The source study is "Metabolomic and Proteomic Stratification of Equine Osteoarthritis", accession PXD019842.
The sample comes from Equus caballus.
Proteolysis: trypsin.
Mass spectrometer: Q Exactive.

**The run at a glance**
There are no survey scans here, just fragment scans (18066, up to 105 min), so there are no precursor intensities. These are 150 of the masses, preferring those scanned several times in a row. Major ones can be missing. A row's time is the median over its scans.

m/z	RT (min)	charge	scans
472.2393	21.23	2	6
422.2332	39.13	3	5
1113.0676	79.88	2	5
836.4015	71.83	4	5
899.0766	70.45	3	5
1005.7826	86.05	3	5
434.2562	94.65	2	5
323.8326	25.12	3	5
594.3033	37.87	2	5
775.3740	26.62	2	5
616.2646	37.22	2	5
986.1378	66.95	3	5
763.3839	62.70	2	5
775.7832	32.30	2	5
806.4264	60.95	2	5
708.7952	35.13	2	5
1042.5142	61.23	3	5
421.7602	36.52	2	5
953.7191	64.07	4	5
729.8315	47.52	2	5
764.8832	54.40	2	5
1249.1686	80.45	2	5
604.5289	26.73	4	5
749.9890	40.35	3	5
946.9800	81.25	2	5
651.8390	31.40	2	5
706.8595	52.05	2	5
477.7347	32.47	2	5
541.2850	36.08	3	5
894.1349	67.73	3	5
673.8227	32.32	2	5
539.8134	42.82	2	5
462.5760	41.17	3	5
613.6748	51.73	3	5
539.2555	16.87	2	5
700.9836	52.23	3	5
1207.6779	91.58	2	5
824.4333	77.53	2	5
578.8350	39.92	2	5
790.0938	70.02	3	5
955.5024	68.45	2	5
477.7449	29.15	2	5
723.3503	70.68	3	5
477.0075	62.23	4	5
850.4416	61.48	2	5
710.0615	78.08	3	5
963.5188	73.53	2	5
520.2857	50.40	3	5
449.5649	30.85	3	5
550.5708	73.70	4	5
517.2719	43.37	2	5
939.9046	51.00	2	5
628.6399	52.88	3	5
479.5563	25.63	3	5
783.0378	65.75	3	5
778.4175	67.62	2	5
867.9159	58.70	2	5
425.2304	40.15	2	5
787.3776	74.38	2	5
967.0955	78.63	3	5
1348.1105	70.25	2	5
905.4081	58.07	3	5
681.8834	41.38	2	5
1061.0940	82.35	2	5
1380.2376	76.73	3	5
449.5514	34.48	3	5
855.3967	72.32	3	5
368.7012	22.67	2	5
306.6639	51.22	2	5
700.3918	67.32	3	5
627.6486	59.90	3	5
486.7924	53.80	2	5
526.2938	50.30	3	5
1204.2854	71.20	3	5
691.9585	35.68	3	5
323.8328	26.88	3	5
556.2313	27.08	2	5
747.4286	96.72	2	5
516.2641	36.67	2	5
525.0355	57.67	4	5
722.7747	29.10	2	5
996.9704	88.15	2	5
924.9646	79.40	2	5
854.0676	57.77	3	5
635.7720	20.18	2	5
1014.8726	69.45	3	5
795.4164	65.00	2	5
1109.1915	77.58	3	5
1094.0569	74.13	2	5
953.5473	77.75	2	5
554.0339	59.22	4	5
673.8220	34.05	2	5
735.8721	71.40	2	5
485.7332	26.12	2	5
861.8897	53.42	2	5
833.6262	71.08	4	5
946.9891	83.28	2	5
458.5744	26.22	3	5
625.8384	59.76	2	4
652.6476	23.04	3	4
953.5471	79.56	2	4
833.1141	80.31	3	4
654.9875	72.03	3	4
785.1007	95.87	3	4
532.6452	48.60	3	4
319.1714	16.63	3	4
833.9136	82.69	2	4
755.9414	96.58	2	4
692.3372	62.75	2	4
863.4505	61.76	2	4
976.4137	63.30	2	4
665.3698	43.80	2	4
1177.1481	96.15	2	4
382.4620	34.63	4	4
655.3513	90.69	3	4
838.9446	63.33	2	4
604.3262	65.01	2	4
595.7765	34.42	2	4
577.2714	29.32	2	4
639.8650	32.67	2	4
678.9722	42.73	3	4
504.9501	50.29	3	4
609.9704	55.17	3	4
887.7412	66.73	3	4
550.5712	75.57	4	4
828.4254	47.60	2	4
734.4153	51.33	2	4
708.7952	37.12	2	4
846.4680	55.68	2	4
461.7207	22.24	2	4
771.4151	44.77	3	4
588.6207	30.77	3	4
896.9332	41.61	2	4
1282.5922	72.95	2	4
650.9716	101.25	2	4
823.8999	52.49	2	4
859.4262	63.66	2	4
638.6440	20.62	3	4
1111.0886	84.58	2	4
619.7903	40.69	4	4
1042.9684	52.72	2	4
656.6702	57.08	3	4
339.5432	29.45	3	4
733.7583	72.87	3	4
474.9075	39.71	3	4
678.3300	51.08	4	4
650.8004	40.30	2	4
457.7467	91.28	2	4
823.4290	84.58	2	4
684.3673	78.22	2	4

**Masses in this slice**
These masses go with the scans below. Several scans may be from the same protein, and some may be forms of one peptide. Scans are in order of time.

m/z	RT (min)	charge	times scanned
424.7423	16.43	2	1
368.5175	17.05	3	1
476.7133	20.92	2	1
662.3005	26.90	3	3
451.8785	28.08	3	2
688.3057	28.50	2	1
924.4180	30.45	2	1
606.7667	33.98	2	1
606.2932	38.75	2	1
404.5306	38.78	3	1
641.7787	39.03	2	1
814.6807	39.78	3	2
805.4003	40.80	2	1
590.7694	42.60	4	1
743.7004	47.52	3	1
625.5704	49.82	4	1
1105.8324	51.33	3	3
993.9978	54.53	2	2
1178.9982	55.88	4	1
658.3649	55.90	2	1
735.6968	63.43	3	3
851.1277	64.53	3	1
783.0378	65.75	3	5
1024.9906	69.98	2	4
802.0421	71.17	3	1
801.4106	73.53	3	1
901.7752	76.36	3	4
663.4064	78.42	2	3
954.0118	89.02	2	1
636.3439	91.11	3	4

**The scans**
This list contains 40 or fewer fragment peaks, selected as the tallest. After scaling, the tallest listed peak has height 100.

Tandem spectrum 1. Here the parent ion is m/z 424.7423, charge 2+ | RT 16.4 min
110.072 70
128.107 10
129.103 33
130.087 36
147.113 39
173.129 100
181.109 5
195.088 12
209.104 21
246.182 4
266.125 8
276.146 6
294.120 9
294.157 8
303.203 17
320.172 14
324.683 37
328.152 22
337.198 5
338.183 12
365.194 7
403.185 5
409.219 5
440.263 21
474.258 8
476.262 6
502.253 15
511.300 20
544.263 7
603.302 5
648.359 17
Peak annotations:
ion	m/z
y1	147.113
y2	246.182
y3	303.203
y4	440.263
y5	511.300
y6	648.359
y6++	324.683
b3	338.183
b4	409.219
b6	603.302
y1-H2O	129.103
y1-NH3	130.087
b3-H2O	320.172
a2	173.129
HA-CO internal	181.109
HG internal	195.088
HA internal	209.104
AHG internal	266.125
HGV internal	294.157
AHGV internal	365.194
HAHG internal	403.185
immonium H	110.072
Peptide: SIHAHGVK
Reliability: 99%
Source protein: Ceruloplasmin (CP, F6PQ46)

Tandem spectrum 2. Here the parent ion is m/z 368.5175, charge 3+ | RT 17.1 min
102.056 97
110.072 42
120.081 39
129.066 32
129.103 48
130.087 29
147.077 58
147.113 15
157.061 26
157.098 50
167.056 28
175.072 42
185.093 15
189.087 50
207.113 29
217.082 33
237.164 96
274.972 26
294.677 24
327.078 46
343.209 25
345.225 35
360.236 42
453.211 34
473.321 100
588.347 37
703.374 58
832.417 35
Peak annotations:
ion	m/z
y1	147.113
y3	360.236
y4	473.321
y4++	237.164
y5	588.347
y5++	294.677
y6	703.374
y7	832.417
b2	185.093
y1-H2O	129.103
y1-NH3	130.087
y3-NH3	343.209
a2	157.098
SS-CO internal	147.077
SS-H2O internal	157.061
SS internal	175.072
SE-CO internal	189.087
SE internal	217.082
immonium E	102.056
Peptide: PSSEDDIRGK
Reliability: 99%
Source protein: Ceruloplasmin (CP, F6PQ46)

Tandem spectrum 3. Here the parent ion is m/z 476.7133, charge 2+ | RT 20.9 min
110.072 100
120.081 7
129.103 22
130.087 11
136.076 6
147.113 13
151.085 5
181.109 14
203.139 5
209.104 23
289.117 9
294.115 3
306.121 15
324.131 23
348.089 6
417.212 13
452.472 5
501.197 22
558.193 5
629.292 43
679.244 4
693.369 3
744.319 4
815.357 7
Peak annotations:
ion	m/z
y1	147.113
y5	629.292
y6	744.319
y7	815.357
b2	209.104
b3	324.131
b5	558.193
y1-H2O	129.103
y1-NH3	130.087
b3-H2O	306.121
a2	181.109
immonium H	110.072
immonium F	120.081
Peptide: HADPDFTK with a sodium ion in place of a proton (+21.982 Da); the site is not settled
Reliability: 90%
Source protein: Inter-alpha-trypsin inhibitor heavy chain 2 (ITIH2, F7DAF6)

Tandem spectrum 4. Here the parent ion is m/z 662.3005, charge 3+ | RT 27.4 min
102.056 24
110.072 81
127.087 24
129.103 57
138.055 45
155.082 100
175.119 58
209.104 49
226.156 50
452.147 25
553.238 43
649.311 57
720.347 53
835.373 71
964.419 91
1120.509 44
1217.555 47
Peak annotations:
ion	m/z
y1	175.119
y5	649.311
y6	720.347
y7	835.373
y8	964.419
y10	1120.509
y11	1217.555
b2	209.104
b5	553.238
PG-CO internal	127.087
PG internal	155.082
immonium E	102.056
immonium H	110.072
Peptide: HASQEQSPGVEDANC(+57.02)VTR
Reliability: 99%
Source protein: Ceruloplasmin (CP, F6PQ46)

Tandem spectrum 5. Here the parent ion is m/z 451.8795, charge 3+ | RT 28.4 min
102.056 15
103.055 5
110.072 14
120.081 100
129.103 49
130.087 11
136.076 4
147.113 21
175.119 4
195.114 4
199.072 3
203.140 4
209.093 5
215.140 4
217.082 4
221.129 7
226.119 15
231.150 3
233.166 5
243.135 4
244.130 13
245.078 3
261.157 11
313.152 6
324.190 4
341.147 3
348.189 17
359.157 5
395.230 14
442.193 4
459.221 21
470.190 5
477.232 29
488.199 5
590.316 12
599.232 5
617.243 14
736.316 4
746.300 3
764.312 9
Peak annotations:
ion	m/z
y1	147.113
y2	261.157
y3	348.189
y4	477.232
y5	590.316
b2	244.130
b3	359.157
b4	488.199
b5	617.243
b6	764.312
y1-H2O	129.103
y1-NH3	130.087
y4-H2O	459.221
b2-H2O	226.119
b3-H2O	341.147
b4-H2O	470.190
b5-H2O	599.232
b6-H2O	746.300
a6	736.316
ES-H2O internal	199.072
IE-CO internal	215.140
ES internal	217.082
IE internal	243.135
DE internal	245.078
immonium E	102.056
immonium F	120.081
Peptide: KDDEEFIESNK
Reliability: 99%
Source protein: Ceruloplasmin (CP, F6PQ46)

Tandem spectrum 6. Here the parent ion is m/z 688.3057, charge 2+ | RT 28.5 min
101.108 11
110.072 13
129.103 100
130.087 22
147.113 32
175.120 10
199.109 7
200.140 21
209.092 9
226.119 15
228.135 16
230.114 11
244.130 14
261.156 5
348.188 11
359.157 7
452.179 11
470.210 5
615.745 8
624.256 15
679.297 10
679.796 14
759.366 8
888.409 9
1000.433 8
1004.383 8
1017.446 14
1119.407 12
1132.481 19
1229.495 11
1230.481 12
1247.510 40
Against scan 5, the neutral mass is about 21.98 Da heavier. The peaks in common include scan 5's b2, b3, y1, y2 and y3.
Peak annotations:
ion	m/z
y1	147.113
y2	261.156
y3	348.188
y6	759.366
y7	888.409
y8	1017.446
y9	1132.481
y10	1247.510
y10++	624.256
b2	244.130
b3	359.157
b10	1229.495
y1-H2O	129.103
y1-NH3	130.087
y8-NH3	1000.433
y10-NH3	1230.481
y10-NH3++	615.745
b2-H2O	226.119
a1	101.108
p-H2O++	679.297
p-NH3++	679.796
Peptide: KDDEEFIESNK, carrying a sodium ion in place of a proton (+21.982 Da) at an undetermined site
Reliability: 90%
Source protein: Ceruloplasmin (CP, F6PQ46)

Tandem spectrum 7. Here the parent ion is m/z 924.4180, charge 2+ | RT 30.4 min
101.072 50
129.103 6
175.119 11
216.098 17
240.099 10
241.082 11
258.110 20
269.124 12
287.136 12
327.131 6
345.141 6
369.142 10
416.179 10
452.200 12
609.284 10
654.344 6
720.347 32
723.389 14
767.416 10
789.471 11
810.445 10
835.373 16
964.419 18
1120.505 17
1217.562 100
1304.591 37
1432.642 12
Compared with scan 4, the neutral mass is about 137.06 Da lighter. Shared peaks include that scan's y1, y6, y7, y8, y10 and y11. Shifted by that mass: scan 4's b5 to 416.179 (b4 here).
Peak annotations:
ion	m/z
y1	175.119
y6	720.347
y7	835.373
y8	964.419
y10	1120.505
y11	1217.562
y11++	609.284
y12	1304.591
y13	1432.642
b3	287.136
b4	416.179
b3-H2O	269.124
SQ internal	216.098
QE-H2O internal	240.099
QE internal	258.110
SQE-H2O internal	327.131
SQE internal	345.141
immonium Q	101.072
Peptide: ASQEQSPGVEDANC(+57.02)VTR
Reliability: 99%
Source protein: Ceruloplasmin (CP, F6PQ46)

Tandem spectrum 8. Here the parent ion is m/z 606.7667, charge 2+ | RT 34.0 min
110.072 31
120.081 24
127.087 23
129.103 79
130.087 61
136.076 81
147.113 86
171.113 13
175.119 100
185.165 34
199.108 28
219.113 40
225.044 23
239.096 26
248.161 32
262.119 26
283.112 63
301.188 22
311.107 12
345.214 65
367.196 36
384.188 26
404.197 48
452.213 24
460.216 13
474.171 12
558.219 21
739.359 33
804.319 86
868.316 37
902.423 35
Peak annotations:
ion	m/z
y1	147.113
y2	248.161
y3	345.214
y7	739.359
y8	902.423
b2	311.107
b3	474.171
b7	868.316
y1-H2O	129.103
y1-NH3	130.087
b7-CH4SO	804.319
a2	283.112
AV internal	171.113
PT internal	199.108
immonium Y	136.076
Peptide: M(+15.99)YYSAVDPTK, carrying a sodium ion in place of a proton (+21.982 Da) at an undetermined site
Reliability: 90%
Source protein: Ceruloplasmin (CP, F6PQ46)

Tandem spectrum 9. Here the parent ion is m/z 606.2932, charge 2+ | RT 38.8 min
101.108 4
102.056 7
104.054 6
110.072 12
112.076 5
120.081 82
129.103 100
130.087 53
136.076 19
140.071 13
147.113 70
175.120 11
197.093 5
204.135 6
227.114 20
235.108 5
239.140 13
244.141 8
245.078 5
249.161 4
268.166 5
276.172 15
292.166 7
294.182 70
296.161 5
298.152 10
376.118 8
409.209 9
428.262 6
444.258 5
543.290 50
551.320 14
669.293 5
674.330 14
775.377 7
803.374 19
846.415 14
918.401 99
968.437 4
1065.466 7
Peak annotations:
ion	m/z
y1	147.113
y2	294.182
y3	409.209
y5	669.293
y8	968.437
b2	244.141
b4	428.262
b5	543.290
b6	674.330
b7	803.374
b8	918.401
b9	1065.466
y1-H2O	129.103
y1-NH3	130.087
y2-H2O	276.172
b2-NH3	227.114
b3-NH3	298.152
a7	775.377
ED internal	245.078
DME internal	376.118
immonium K	101.108
immonium E	102.056
immonium M	104.054
immonium F	120.081
Peptide: SRALDMEDFK
Reliability: 99%
Source protein: Inter-alpha-trypsin inhibitor heavy chain 2 (ITIH2, F7DAF6)

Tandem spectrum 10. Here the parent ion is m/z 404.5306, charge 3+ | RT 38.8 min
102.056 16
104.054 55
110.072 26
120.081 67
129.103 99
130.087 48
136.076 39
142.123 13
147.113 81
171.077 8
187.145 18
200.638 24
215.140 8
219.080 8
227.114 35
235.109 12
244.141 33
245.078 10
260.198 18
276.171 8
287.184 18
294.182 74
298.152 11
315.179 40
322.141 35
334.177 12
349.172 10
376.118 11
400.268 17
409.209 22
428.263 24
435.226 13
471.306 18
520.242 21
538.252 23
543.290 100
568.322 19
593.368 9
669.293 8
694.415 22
The same neutral mass as scan 9, at another charge and at about the same time. The peaks in common include scan 9's b2, b4, b5, y1, y2, y3 and y5.
Peak annotations:
ion	m/z
y1	147.113
y2	294.182
y3	409.209
y4	538.252
y5	669.293
b2	244.141
b3	315.179
b4	428.263
b5	543.290
y1-H2O	129.103
y1-NH3	130.087
y2-H2O	276.171
y4-H2O	520.242
b2-NH3	227.114
b3-NH3	298.152
a3	287.184
a4	400.268
ED internal	245.078
DME internal	376.118
immonium E	102.056
immonium M	104.054
immonium F	120.081
Peptide: SRALDMEDFK
Reliability: 99%
Source protein: Inter-alpha-trypsin inhibitor heavy chain 2 (ITIH2, F7DAF6)

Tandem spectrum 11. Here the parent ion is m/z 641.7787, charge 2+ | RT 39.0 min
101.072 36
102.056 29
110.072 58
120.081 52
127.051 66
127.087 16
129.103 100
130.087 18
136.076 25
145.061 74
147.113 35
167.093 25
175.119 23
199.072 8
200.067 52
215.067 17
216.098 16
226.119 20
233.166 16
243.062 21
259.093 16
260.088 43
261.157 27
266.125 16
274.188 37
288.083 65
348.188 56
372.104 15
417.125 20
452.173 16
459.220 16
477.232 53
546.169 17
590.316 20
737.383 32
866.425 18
Compared with scan 5, the neutral mass is about 71.07 Da lighter. The peaks in common include scan 5's y1, y2, y3, y4 and y5. Moved by the same mass: that scan's b3 to 288.083 (b2 here), b4 to 417.125 (b3 here), b5 to 546.169 (b4 here).
Peak annotations:
ion	m/z
y1	147.113
y2	261.157
y3	348.188
y4	477.232
y5	590.316
y6	737.383
y7	866.425
b2	288.083
b3	417.125
b4	546.169
y1-H2O	129.103
y1-NH3	130.087
y4-H2O	459.220
a1	145.061
a2	260.088
EE internal	259.093
immonium E	102.056
immonium F	120.081
Peptide: (+57.02)-DDEEFIESNK
Reliability: 70%
Source protein: Ceruloplasmin (CP, F6PQ46), if the peptide is right

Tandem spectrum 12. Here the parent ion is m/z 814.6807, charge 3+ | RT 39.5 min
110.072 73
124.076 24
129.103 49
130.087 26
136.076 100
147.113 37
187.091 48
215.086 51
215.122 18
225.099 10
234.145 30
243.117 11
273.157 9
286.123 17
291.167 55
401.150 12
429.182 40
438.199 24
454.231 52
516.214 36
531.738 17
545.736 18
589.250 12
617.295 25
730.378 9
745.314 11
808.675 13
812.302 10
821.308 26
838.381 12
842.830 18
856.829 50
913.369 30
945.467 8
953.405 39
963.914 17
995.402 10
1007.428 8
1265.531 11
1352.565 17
Peak annotations:
ion	m/z
y1	147.113
y2	234.145
y3	291.167
y4	454.231
y5	617.295
y6	730.378
y9	945.467
y11	1265.531
y12	1352.565
y13++	745.314
y17++	963.914
y18++	1007.428
b4	429.182
b5	516.214
b8	838.381
b9	953.405
b10++	545.736
b11++	589.250
b15++	821.308
b16++	856.829
b17++	913.369
y1-H2O	129.103
y1-NH3	130.087
y3-H2O	273.157
b2-H2O	243.117
b15-H2O++	812.302
p-H2O+++	808.675
HS internal	225.099
PPQD internal	438.199
immonium H	110.072
immonium Y	136.076
Peptide: M(+15.99)LAD(-18.01)SPPQDHSC(+57.02)C(+57.02)SGALYYGSK
Reliability: 75%
Source protein: Inter-alpha-trypsin inhibitor heavy chain 2 (ITIH2, F7DAF6), if the peptide is right

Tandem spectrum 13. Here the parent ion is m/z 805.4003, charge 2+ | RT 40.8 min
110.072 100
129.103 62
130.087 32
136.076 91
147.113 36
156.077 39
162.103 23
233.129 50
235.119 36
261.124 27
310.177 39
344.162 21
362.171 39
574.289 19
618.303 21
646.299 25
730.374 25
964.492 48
Peak annotations:
ion	m/z
y1	147.113
y2	310.177
y4	574.289
y6	730.374
y8	964.492
b2	261.124
b3	362.171
b5	646.299
y1-H2O	129.103
y1-NH3	130.087
b3-H2O	344.162
a2	233.129
a5	618.303
HP internal	235.119
immonium H	110.072
immonium Y	136.076
Peptide: PYTFHPHGVTYYK
Reliability: 99%
Source protein: Ceruloplasmin (CP, F6PQ46)

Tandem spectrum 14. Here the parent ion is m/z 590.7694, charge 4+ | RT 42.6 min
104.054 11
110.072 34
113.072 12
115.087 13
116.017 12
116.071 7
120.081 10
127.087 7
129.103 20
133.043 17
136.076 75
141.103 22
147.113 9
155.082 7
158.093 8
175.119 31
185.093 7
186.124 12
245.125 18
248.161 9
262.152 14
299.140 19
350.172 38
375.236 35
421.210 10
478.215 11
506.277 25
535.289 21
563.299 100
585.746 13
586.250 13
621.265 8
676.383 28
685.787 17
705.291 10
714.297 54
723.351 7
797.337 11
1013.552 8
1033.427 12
Peak annotations:
ion	m/z
y1	175.119
y2	262.152
y3	375.236
y4	506.277
y5	563.299
y6	676.383
b1	186.124
b8	1033.427
b9++	585.746
b10++	621.265
b11++	685.787
b12++	714.297
y1-NH3	158.093
y2-NH3	245.125
b12-H2O++	705.291
GP-CO internal	127.087
GP internal	155.082
immonium M	104.054
immonium H	110.072
immonium C(cam)	133.043
b9++ M+1	586.250
Peptide: (+57.02)-KEDSC(+57.02)QLDHAEGPC(+57.02)LGMISR
Reliability: 60%
Alternatives: KE(+57.02)DSC(+57.02)QLDHAEGPC(+57.02)LGMISR, probability 10%; KEDSC(+57.02)QLD(+57.02)HAEGPC(+57.02)LGMISR, probability 5%; KED(+57.02)SC(+57.02)QLDHAEGPC(+57.02)LGMISR, probability 5%
Too few site-determining ions to place the modification firmly.
Source protein: Protein AMBP (AMBP, A0A5F5PEG5), if the peptide is right

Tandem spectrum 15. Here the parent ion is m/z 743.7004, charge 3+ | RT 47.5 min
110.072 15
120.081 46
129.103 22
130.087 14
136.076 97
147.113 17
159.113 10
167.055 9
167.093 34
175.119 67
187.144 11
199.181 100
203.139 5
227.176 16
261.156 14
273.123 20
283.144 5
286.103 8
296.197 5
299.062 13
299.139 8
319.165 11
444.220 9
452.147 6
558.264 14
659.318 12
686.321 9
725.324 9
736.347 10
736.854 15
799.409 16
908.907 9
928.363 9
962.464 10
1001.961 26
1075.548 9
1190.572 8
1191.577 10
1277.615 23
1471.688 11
Peak annotations:
ion	m/z
y1	175.119
y4	444.220
y5	558.264
y6	686.321
y7	799.409
y8	962.464
y9	1075.548
y10	1190.572
y11	1277.615
y12	1471.688
y12++	736.347
y15++	908.907
y17++	1001.961
b2	227.176
y2-NH3	273.123
b3-H2O	296.197
a2	199.181
immonium H	110.072
immonium Y	136.076
y12++ M+1	736.854
y10 M+1	1191.577
Peptide: LISVDTEH(+57.02)SDIYLQNGPDR
Reliability: 90%
Source protein: Ceruloplasmin (CP, F6PQ46)

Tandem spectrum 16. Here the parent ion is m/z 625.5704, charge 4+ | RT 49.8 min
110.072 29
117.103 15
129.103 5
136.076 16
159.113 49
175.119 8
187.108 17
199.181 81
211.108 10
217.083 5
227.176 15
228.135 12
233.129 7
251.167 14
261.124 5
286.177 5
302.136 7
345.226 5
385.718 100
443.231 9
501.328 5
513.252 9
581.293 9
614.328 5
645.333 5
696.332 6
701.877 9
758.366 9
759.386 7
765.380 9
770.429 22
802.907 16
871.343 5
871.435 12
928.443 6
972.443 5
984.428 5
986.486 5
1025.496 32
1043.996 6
Relative to scan 15, the neutral mass is about 270.17 Da heavier. The peaks in common include that scan's b2 and y1. Shifted by that mass, divided by the ion's charge: that scan's y12++ to 871.435 (y15++ here), y15++ to 1043.996 (y18++ here).
Peak annotations:
ion	m/z
y1	175.119
y3	345.226
y4	501.328
y4++	251.167
y7	770.429
y7++	385.718
y8++	443.231
y11++	645.333
y12++	701.877
y13++	759.386
y14++	802.907
y15++	871.435
y15+++	581.293
y17++	986.486
y18++	1043.996
y18+++	696.332
y20+++	758.366
b2	227.176
a2	199.181
SV-CO internal	159.113
SV internal	187.108
DT internal	217.083
SVD internal	302.136
immonium H	110.072
immonium Y	136.076
Peptide: LISVDTEHSDIYLQN(+0.98)GPDRIGR
Reliability: 99%
Source protein: Ceruloplasmin (CP, F6PQ46)

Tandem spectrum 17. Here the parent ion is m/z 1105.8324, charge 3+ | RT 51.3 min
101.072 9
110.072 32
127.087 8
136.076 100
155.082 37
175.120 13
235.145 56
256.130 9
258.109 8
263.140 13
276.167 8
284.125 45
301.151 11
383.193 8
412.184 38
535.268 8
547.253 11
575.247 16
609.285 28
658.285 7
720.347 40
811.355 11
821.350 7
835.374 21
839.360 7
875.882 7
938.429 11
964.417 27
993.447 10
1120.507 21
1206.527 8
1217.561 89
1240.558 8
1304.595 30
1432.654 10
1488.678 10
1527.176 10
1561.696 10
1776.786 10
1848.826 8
Compared with scan 4, the neutral mass is about 1330.60 Da heavier. Recurring here: scan 4's y1, y6, y7, y8, y10 and y11.
Peak annotations:
ion	m/z
y1	175.120
y2	276.167
y4	535.268
y6	720.347
y7	835.374
y8	964.417
y10	1120.507
y11	1217.561
y11++	609.285
y12	1304.595
y13	1432.654
y14	1561.696
y16	1776.786
y27++	1527.176
b2	263.140
b8	938.429
a2	235.145
PG-CO internal	127.087
PG internal	155.082
EQ internal	258.109
PGE internal	284.125
PGVE internal	383.193
PGEQ internal	412.184
PGEQY internal	575.247
immonium Q	101.072
immonium H	110.072
immonium Y	136.076
Peptide: VYPGEQYTYVMHASQEQSPGVEDANC(+57.02)VTR
Reliability: 99%
Source protein: Ceruloplasmin (CP, F6PQ46)

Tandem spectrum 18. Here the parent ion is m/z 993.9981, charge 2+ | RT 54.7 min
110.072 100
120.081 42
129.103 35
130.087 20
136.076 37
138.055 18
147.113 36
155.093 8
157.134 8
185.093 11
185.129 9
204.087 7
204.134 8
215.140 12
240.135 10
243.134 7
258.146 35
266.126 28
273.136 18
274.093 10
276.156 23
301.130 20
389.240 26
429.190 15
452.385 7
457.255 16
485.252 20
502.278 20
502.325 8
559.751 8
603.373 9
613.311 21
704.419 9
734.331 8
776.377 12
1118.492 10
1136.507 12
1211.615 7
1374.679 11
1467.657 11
Peak annotations:
ion	m/z
y1	147.113
y2	276.156
y3	389.240
y4	502.325
y5	603.373
y6	704.419
y11	1211.615
y12	1374.679
b2	185.129
b4	485.252
b5	613.311
b6	776.377
b10	1136.507
y1-H2O	129.103
y1-NH3	130.087
y2-H2O	258.146
b10-H2O	1118.492
b10-H2O++	559.751
b13-H2O	1467.657
b13-H2O++	734.331
a2	157.134
a4	457.255
TI internal	215.140
LE internal	243.134
HQ internal	266.126
YH-CO internal	273.136
YH internal	301.130
YHQ internal	429.190
immonium H	110.072
immonium F	120.081
immonium Y	136.076
Peptide: ALYHQYTDGSFTTILEK
Reliability: 99%
Source protein: Ceruloplasmin (CP, F6PQ46)

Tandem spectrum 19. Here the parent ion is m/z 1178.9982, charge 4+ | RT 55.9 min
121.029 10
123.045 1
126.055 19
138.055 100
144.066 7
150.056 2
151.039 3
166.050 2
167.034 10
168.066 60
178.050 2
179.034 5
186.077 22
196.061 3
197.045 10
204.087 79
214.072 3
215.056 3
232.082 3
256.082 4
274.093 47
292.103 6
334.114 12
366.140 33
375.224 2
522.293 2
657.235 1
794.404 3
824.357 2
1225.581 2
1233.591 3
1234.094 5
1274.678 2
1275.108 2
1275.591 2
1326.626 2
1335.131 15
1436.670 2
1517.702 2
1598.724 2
Peak annotations:
ion	m/z
y3	375.224
y4	522.293
y7	794.404
b6	824.357
ox HexNAc fragment	138.055
ox HexNAc fragment	144.066
ox HexNAc-2H2O	168.066
ox HexNAc-H2O	186.077
ox HexNAc	204.087
ox NeuAc-H2O	274.093
ox NeuAc	292.103
ox HexHexNAc	366.140
ox HexHexNAcNeuAc	657.235
Y0++	1233.591
Y1++	1335.131
Y2++	1436.670
Y3++	1517.702
Y4++	1598.724
Y0++ M+1	1234.094
Peptide: WEEELHHLQEQN(+2245.80)VSNAFLDK at M+1
Reliability: 90%
Source protein: Ceruloplasmin (CP, F6PQ46)

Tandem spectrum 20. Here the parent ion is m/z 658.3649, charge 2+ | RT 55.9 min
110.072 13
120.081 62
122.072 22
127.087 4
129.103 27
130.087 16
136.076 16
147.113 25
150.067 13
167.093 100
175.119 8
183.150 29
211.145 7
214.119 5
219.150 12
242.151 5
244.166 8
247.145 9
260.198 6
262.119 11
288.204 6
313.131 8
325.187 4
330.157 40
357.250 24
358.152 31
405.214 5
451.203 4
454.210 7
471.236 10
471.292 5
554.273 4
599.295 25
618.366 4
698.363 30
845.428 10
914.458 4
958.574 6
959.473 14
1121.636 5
Peak annotations:
ion	m/z
y1	147.113
y2	260.198
y3	357.250
y4	471.292
y5	618.366
y8	958.574
y9	1121.636
b2	358.152
b3	471.236
b4	599.295
b5	698.363
b6	845.428
b7	959.473
y1-H2O	129.103
y1-NH3	130.087
a1	167.093
a2	330.157
PI-CO internal	183.150
PI internal	211.145
VF-CO internal	219.150
LQ internal	242.151
VF internal	247.145
FN internal	262.119
NPI internal	325.187
YLQ internal	405.214
immonium H	110.072
immonium F	120.081
immonium Y	136.076
Peptide: H(+57.02)YLQVFNPIK
Reliability: 50%
Alternatives: (+57.02)-HYLQVFNPIK, probability 40%
Too few site-determining ions to place the modification firmly.
Source protein: Ceruloplasmin (CP, F6PQ46)

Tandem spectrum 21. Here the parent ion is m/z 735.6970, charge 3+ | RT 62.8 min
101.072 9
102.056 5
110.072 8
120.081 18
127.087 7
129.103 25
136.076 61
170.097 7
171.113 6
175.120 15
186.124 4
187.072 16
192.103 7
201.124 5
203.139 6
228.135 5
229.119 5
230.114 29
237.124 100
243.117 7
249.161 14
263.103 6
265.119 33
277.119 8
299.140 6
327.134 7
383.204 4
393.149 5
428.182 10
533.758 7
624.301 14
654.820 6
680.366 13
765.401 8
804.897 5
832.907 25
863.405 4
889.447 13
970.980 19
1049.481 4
Peak annotations:
ion	m/z
y1	175.120
y6	765.401
y6++	383.204
y8++	533.758
y10++	654.820
y14++	832.907
y15++	889.447
y16++	970.980
b2	265.119
b3	428.182
y7-NH3	863.405
y8-NH3	1049.481
a2	237.124
IG internal	171.113
VE-CO internal	201.124
GAV internal	228.135
VE internal	229.119
YY-CO internal	299.140
YY internal	327.134
immonium E	102.056
immonium Y	136.076
Peptide: TYYIGAVELEWDYSPSRR
Reliability: 90%
Source protein: Ceruloplasmin (CP, F6PQ46)

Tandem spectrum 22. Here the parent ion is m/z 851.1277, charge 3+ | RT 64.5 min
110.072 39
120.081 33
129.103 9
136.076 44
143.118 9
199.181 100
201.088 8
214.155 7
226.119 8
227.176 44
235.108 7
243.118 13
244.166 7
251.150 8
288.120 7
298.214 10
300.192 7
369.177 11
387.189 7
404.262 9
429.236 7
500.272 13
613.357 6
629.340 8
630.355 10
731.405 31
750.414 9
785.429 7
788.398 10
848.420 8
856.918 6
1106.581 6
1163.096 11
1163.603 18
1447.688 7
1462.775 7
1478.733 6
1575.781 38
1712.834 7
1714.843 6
Peak annotations:
ion	m/z
y3	404.262
y5	630.355
y6	731.405
y9	1106.581
y12	1478.733
y13	1575.781
y13++	788.398
y14	1712.834
y14++	856.918
y20++	1163.096
b2	227.176
b3	298.214
b6	613.357
y1-H2O	129.103
y14-NH3++	848.420
a2	199.181
AE internal	201.088
IH internal	251.150
AES internal	288.120
SVI internal	300.192
AESV internal	387.189
ESVI internal	429.236
immonium H	110.072
immonium F	120.081
y20++ M+1	1163.603
Peptide: LIAESVIIHPGWEFLDTPETRK
Reliability: 90%
Source protein: Complement C1s subcomponent (C1S, A0A9L0SXE9)

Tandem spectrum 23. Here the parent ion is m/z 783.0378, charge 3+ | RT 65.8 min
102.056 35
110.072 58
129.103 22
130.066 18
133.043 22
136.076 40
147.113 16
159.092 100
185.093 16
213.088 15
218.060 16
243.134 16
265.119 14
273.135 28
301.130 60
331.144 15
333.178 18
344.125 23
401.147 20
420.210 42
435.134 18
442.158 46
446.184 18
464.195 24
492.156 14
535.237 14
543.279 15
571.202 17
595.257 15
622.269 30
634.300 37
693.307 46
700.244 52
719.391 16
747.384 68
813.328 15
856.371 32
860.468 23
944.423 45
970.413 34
Peak annotations:
ion	m/z
y1	147.113
y3	333.178
y4	420.210
y5	535.237
y6	622.269
y7	693.307
y8	856.371
y9	970.413
b2	301.130
b3	464.195
b5	634.300
b6	747.384
b7	860.468
y1-H2O	129.103
b3-H2O	446.184
a2	273.135
a6	719.391
IE internal	243.134
immonium E	102.056
immonium H	110.072
immonium Y	136.076
immonium W	159.092
Peptide: HYYIGIIETTWNYASDSGEK
Reliability: 99%
Source protein: Ceruloplasmin (CP, F6PQ46)

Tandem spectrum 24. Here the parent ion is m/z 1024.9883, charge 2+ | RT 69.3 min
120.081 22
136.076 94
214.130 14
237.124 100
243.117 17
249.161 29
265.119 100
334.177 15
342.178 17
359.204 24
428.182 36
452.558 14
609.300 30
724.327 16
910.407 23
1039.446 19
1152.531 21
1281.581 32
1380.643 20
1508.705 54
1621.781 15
Against scan 21, this peptide measures about 156.11 Da lighter. The peaks in common include that scan's b2 and b3. Moved by the same mass: scan 21's y6 to 609.300 (y5 here).
Peak annotations:
ion	m/z
y3	359.204
y5	609.300
y6	724.327
y7	910.407
y8	1039.446
y9	1152.531
y10	1281.581
y11	1380.643
y13	1508.705
y14	1621.781
b2	265.119
b3	428.182
y3-NH3	342.178
a2	237.124
YIG internal	334.177
immonium Y	136.076
Peptide: TYYIGAVELEWDYSPSR
Reliability: 99%
Source protein: Ceruloplasmin (CP, F6PQ46)

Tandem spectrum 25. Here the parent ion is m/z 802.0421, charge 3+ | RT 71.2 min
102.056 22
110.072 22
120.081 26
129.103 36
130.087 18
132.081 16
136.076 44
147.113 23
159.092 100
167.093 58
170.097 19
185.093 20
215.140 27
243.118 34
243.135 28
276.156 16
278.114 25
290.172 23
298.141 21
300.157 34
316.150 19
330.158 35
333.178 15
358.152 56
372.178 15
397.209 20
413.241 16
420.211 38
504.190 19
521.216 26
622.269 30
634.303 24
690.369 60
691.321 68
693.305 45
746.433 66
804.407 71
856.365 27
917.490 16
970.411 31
Against scan 23, the neutral mass is about 57.01 Da heavier. Shared peaks include scan 23's y1, y3, y4, y6, y7, y8 and y9. Shifted by that mass: scan 23's b2 to 358.152, b3 to 521.216, b5 to 691.321, b6 to 804.407, b7 to 917.490.
Peak annotations:
ion	m/z
y1	147.113
y2	276.156
y3	333.178
y3++	167.093
y4	420.211
y6	622.269
y7	693.305
y8	856.365
y9	970.411
b2	358.152
b3	521.216
b4	634.303
b5	691.321
b6	804.407
b7	917.490
y1-H2O	129.103
y1-NH3	130.087
y3-NH3	316.150
a2	330.158
IE-CO internal	215.140
IE internal	243.135
NY internal	278.114
GIIE internal	413.241
immonium E	102.056
immonium H	110.072
immonium Y	136.076
immonium W	159.092
Peptide: (+57.02)-HYYIGIIETTWNYASDSGEK
Reliability: 60%
Alternatives: H(+57.02)YYIGIIETTWNYASDSGEK, probability 15%
Too few site-determining ions to place the modification firmly.
Source protein: Ceruloplasmin (CP, F6PQ46), if the peptide is right

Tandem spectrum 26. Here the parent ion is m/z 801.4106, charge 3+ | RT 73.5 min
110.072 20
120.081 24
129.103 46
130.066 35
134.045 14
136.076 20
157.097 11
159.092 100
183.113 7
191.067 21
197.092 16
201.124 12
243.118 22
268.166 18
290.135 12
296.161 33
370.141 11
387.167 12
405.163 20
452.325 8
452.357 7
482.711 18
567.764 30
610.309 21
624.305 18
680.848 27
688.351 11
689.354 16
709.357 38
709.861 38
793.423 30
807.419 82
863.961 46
Peak annotations:
ion	m/z
y1	134.045
y2	191.067
y3	290.135
b8++	482.711
b10++	567.764
b11++	624.305
b12++	680.848
b13++	709.357
b15++	807.419
b16++	863.961
VG-CO internal	129.103
VG internal	157.097
LGP internal	268.166
WAE internal	387.167
immonium H	110.072
immonium W	159.092
b13++ M+1	709.861
Peptide: ERGPEEEHLGILGPVIWAEVGD
Reliability: 90%
Source protein: Ceruloplasmin (CP, F6PQ46)

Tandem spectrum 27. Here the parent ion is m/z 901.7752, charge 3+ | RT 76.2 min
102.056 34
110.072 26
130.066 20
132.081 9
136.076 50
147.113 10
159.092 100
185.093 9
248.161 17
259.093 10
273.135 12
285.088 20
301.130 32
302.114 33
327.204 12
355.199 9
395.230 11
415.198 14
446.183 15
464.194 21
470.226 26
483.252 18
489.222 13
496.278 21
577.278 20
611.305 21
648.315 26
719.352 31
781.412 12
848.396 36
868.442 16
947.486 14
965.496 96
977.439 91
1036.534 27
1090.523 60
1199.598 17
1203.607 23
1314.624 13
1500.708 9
Peak annotations:
ion	m/z
y1	147.113
y2	248.161
y3	395.230
y4	496.278
y5	611.305
y7	781.412
y8	868.442
y9	965.496
y9++	483.252
y10	1036.534
y11	1199.598
y12	1314.624
y13	1500.708
b2	301.130
b3	464.194
b4	577.278
b5	648.315
b6	719.352
b7	848.396
b8	977.439
b8++	489.222
b9	1090.523
b10	1203.607
y9-H2O	947.486
b3-H2O	446.183
a2	273.135
PS internal	185.093
EE internal	259.093
WD internal	302.114
PSGI internal	355.199
IWD internal	415.198
PSGID internal	470.226
immonium E	102.056
immonium H	110.072
immonium Y	136.076
immonium W	159.092
Peptide: HYYIAAEEIIWDYAPSGIDTFTK
Reliability: 99%
Source protein: Ceruloplasmin (CP, F6PQ46)

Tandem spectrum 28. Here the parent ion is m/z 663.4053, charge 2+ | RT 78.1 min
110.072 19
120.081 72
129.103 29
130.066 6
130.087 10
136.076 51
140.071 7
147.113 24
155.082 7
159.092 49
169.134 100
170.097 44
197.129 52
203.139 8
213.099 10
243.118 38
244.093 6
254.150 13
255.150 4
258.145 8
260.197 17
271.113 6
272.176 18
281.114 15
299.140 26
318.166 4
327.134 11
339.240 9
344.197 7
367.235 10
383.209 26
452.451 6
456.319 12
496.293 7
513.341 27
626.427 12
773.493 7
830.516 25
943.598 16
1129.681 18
Peak annotations:
ion	m/z
y1	147.113
y2	260.197
y4	456.319
y5	513.341
y6	626.427
y7	773.493
y8	830.516
y9	943.598
y10	1129.681
b2	197.129
b3	383.209
b4	496.293
y1-H2O	129.103
y1-NH3	130.087
a2	169.134
GP internal	155.082
GPV internal	254.150
LGPV internal	367.235
immonium F	120.081
immonium W	159.092
Peptide: PVWLGFLGPVIK
Reliability: 99%
Source protein: Ceruloplasmin (CP, F6PQ46)

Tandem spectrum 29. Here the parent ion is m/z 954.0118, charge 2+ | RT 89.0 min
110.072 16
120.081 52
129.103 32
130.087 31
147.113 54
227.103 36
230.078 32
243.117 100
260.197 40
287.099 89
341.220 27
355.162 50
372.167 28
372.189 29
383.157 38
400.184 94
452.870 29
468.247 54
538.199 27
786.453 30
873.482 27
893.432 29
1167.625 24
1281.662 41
Peak annotations:
ion	m/z
y1	147.113
y2	260.197
y6	786.453
y7	873.482
y9	1167.625
y10	1281.662
b4	400.184
y1-H2O	129.103
y1-NH3	130.087
b4-NH3	383.157
a4	372.189
ND internal	230.078
GND internal	287.099
LLN internal	341.220
FSH internal	372.167
immonium H	110.072
immonium F	120.081
Peptide: IGNDLLNFFSHFIELK
Reliability: 90%
Source protein: Apolipoprotein A-II (APOA2, P83704)

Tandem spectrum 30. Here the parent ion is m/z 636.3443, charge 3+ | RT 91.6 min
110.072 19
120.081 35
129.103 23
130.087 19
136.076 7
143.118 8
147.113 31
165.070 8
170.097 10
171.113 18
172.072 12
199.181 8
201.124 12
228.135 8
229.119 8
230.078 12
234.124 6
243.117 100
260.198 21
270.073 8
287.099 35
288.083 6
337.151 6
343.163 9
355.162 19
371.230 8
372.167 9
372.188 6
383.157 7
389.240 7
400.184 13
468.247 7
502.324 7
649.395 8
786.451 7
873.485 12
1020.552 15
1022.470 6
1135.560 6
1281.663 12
The same neutral mass as scan 29, at another charge, but 3 min later. The peaks in common include that scan's b4, y1, y2, y6, y7 and y10.
Peak annotations:
ion	m/z
y1	147.113
y2	260.198
y3	389.240
y4	502.324
y5	649.395
y6	786.451
y7	873.485
y8	1020.552
y10	1281.663
b2	171.113
b4	400.184
y1-H2O	129.103
y1-NH3	130.087
y3-H2O	371.230
b4-NH3	383.157
a2	143.118
a4	372.188
GN internal	172.072
DL-CO internal	201.124
LN internal	228.135
DL internal	229.119
ND internal	230.078
GND internal	287.099
NDL internal	343.163
FSH internal	372.167
immonium H	110.072
immonium F	120.081
Peptide: IGNDLLNFFSHFIELK
Reliability: 99%
Source protein: Apolipoprotein A-II (APOA2, P83704)

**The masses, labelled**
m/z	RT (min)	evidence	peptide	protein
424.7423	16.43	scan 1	SIHAHGVK	Ceruloplasmin (F6PQ46)
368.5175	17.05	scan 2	PSSEDDIRGK	Ceruloplasmin (F6PQ46)
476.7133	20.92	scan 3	HADPDFTK plus a sodium ion in place of a proton (+21.982 Da), site not determined	ITIH2
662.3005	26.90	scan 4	HASQEQSPGVEDANC(+57.02)VTR	Ceruloplasmin (F6PQ46)
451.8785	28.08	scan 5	KDDEEFIESNK	Ceruloplasmin (F6PQ46)
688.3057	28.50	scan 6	KDDEEFIESNK + a sodium ion in place of a proton (+21.982 Da) (site open)	Ceruloplasmin (F6PQ46)
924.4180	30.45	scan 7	ASQEQSPGVEDANC(+57.02)VTR	Ceruloplasmin (F6PQ46)
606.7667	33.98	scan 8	M(+15.99)YYSAVDPTK with a sodium ion in place of a proton (+21.982 Da); the site is not settled	Ceruloplasmin (F6PQ46)
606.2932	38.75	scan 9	SRALDMEDFK	ITIH2
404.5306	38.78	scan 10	SRALDMEDFK	ITIH2
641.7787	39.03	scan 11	(+57.02)-DDEEFIESNK (uncertain)	Ceruloplasmin (F6PQ46), if the peptide is right
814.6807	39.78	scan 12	M(+15.99)LAD(-18.01)SPPQDHSC(+57.02)C(+57.02)SGALYYGSK (uncertain)	ITIH2, if the peptide is right
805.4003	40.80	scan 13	PYTFHPHGVTYYK	Ceruloplasmin (F6PQ46)
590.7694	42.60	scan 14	(+57.02)-KEDSC(+57.02)QLDHAEGPC(+57.02)LGMISR (uncertain)	AMBP, if the peptide is right
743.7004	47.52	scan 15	LISVDTEH(+57.02)SDIYLQNGPDR	Ceruloplasmin (F6PQ46)
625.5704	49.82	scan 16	LISVDTEHSDIYLQN(+0.98)GPDRIGR	Ceruloplasmin (F6PQ46)
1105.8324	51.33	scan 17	VYPGEQYTYVMHASQEQSPGVEDANC(+57.02)VTR	Ceruloplasmin (F6PQ46)
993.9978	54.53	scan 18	ALYHQYTDGSFTTILEK	Ceruloplasmin (F6PQ46)
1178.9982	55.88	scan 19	WEEELHHLQEQN(+2245.80)VSNAFLDK at M+1	Ceruloplasmin (F6PQ46)
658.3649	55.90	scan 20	H(+57.02)YLQVFNPIK (site uncertain)	Ceruloplasmin (F6PQ46)
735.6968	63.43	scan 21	TYYIGAVELEWDYSPSRR	Ceruloplasmin (F6PQ46)
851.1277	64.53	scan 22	LIAESVIIHPGWEFLDTPETRK	C1S
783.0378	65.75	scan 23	HYYIGIIETTWNYASDSGEK	Ceruloplasmin (F6PQ46)
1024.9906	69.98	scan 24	TYYIGAVELEWDYSPSR	Ceruloplasmin (F6PQ46)
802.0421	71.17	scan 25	(+57.02)-HYYIGIIETTWNYASDSGEK (uncertain)	Ceruloplasmin (F6PQ46), if the peptide is right
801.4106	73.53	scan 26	ERGPEEEHLGILGPVIWAEVGD	Ceruloplasmin (F6PQ46)
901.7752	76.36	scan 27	HYYIAAEEIIWDYAPSGIDTFTK	Ceruloplasmin (F6PQ46)
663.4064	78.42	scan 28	PVWLGFLGPVIK	Ceruloplasmin (F6PQ46)
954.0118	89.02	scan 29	IGNDLLNFFSHFIELK	APOA2
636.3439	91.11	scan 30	IGNDLLNFFSHFIELK	APOA2

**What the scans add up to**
- Scans 1, 2, 4, 5, 6, 7, 8, 13, 15, 16, 17, 18, 19, 20, 21, 23, 24, 26, 27 and 28: 19 peptides of Ceruloplasmin (CP, F6PQ46). These scans cover residues 22-41, 43-64, 69-97, 115-127, 148-176, 359-368, 372-394, 437-458, 537-546, 733-770, 833-840, 901-910 and 945-955 of its 1066 residues. Scans 11 and 25 may belong here too.
- Scans 3, 9 and 10: 2 peptides of Inter-alpha-trypsin inhibitor heavy chain 2 (ITIH2, F7DAF6). These scans cover residues 157-166 and 574-581 of its 946 residues. Scan 12 may belong here too.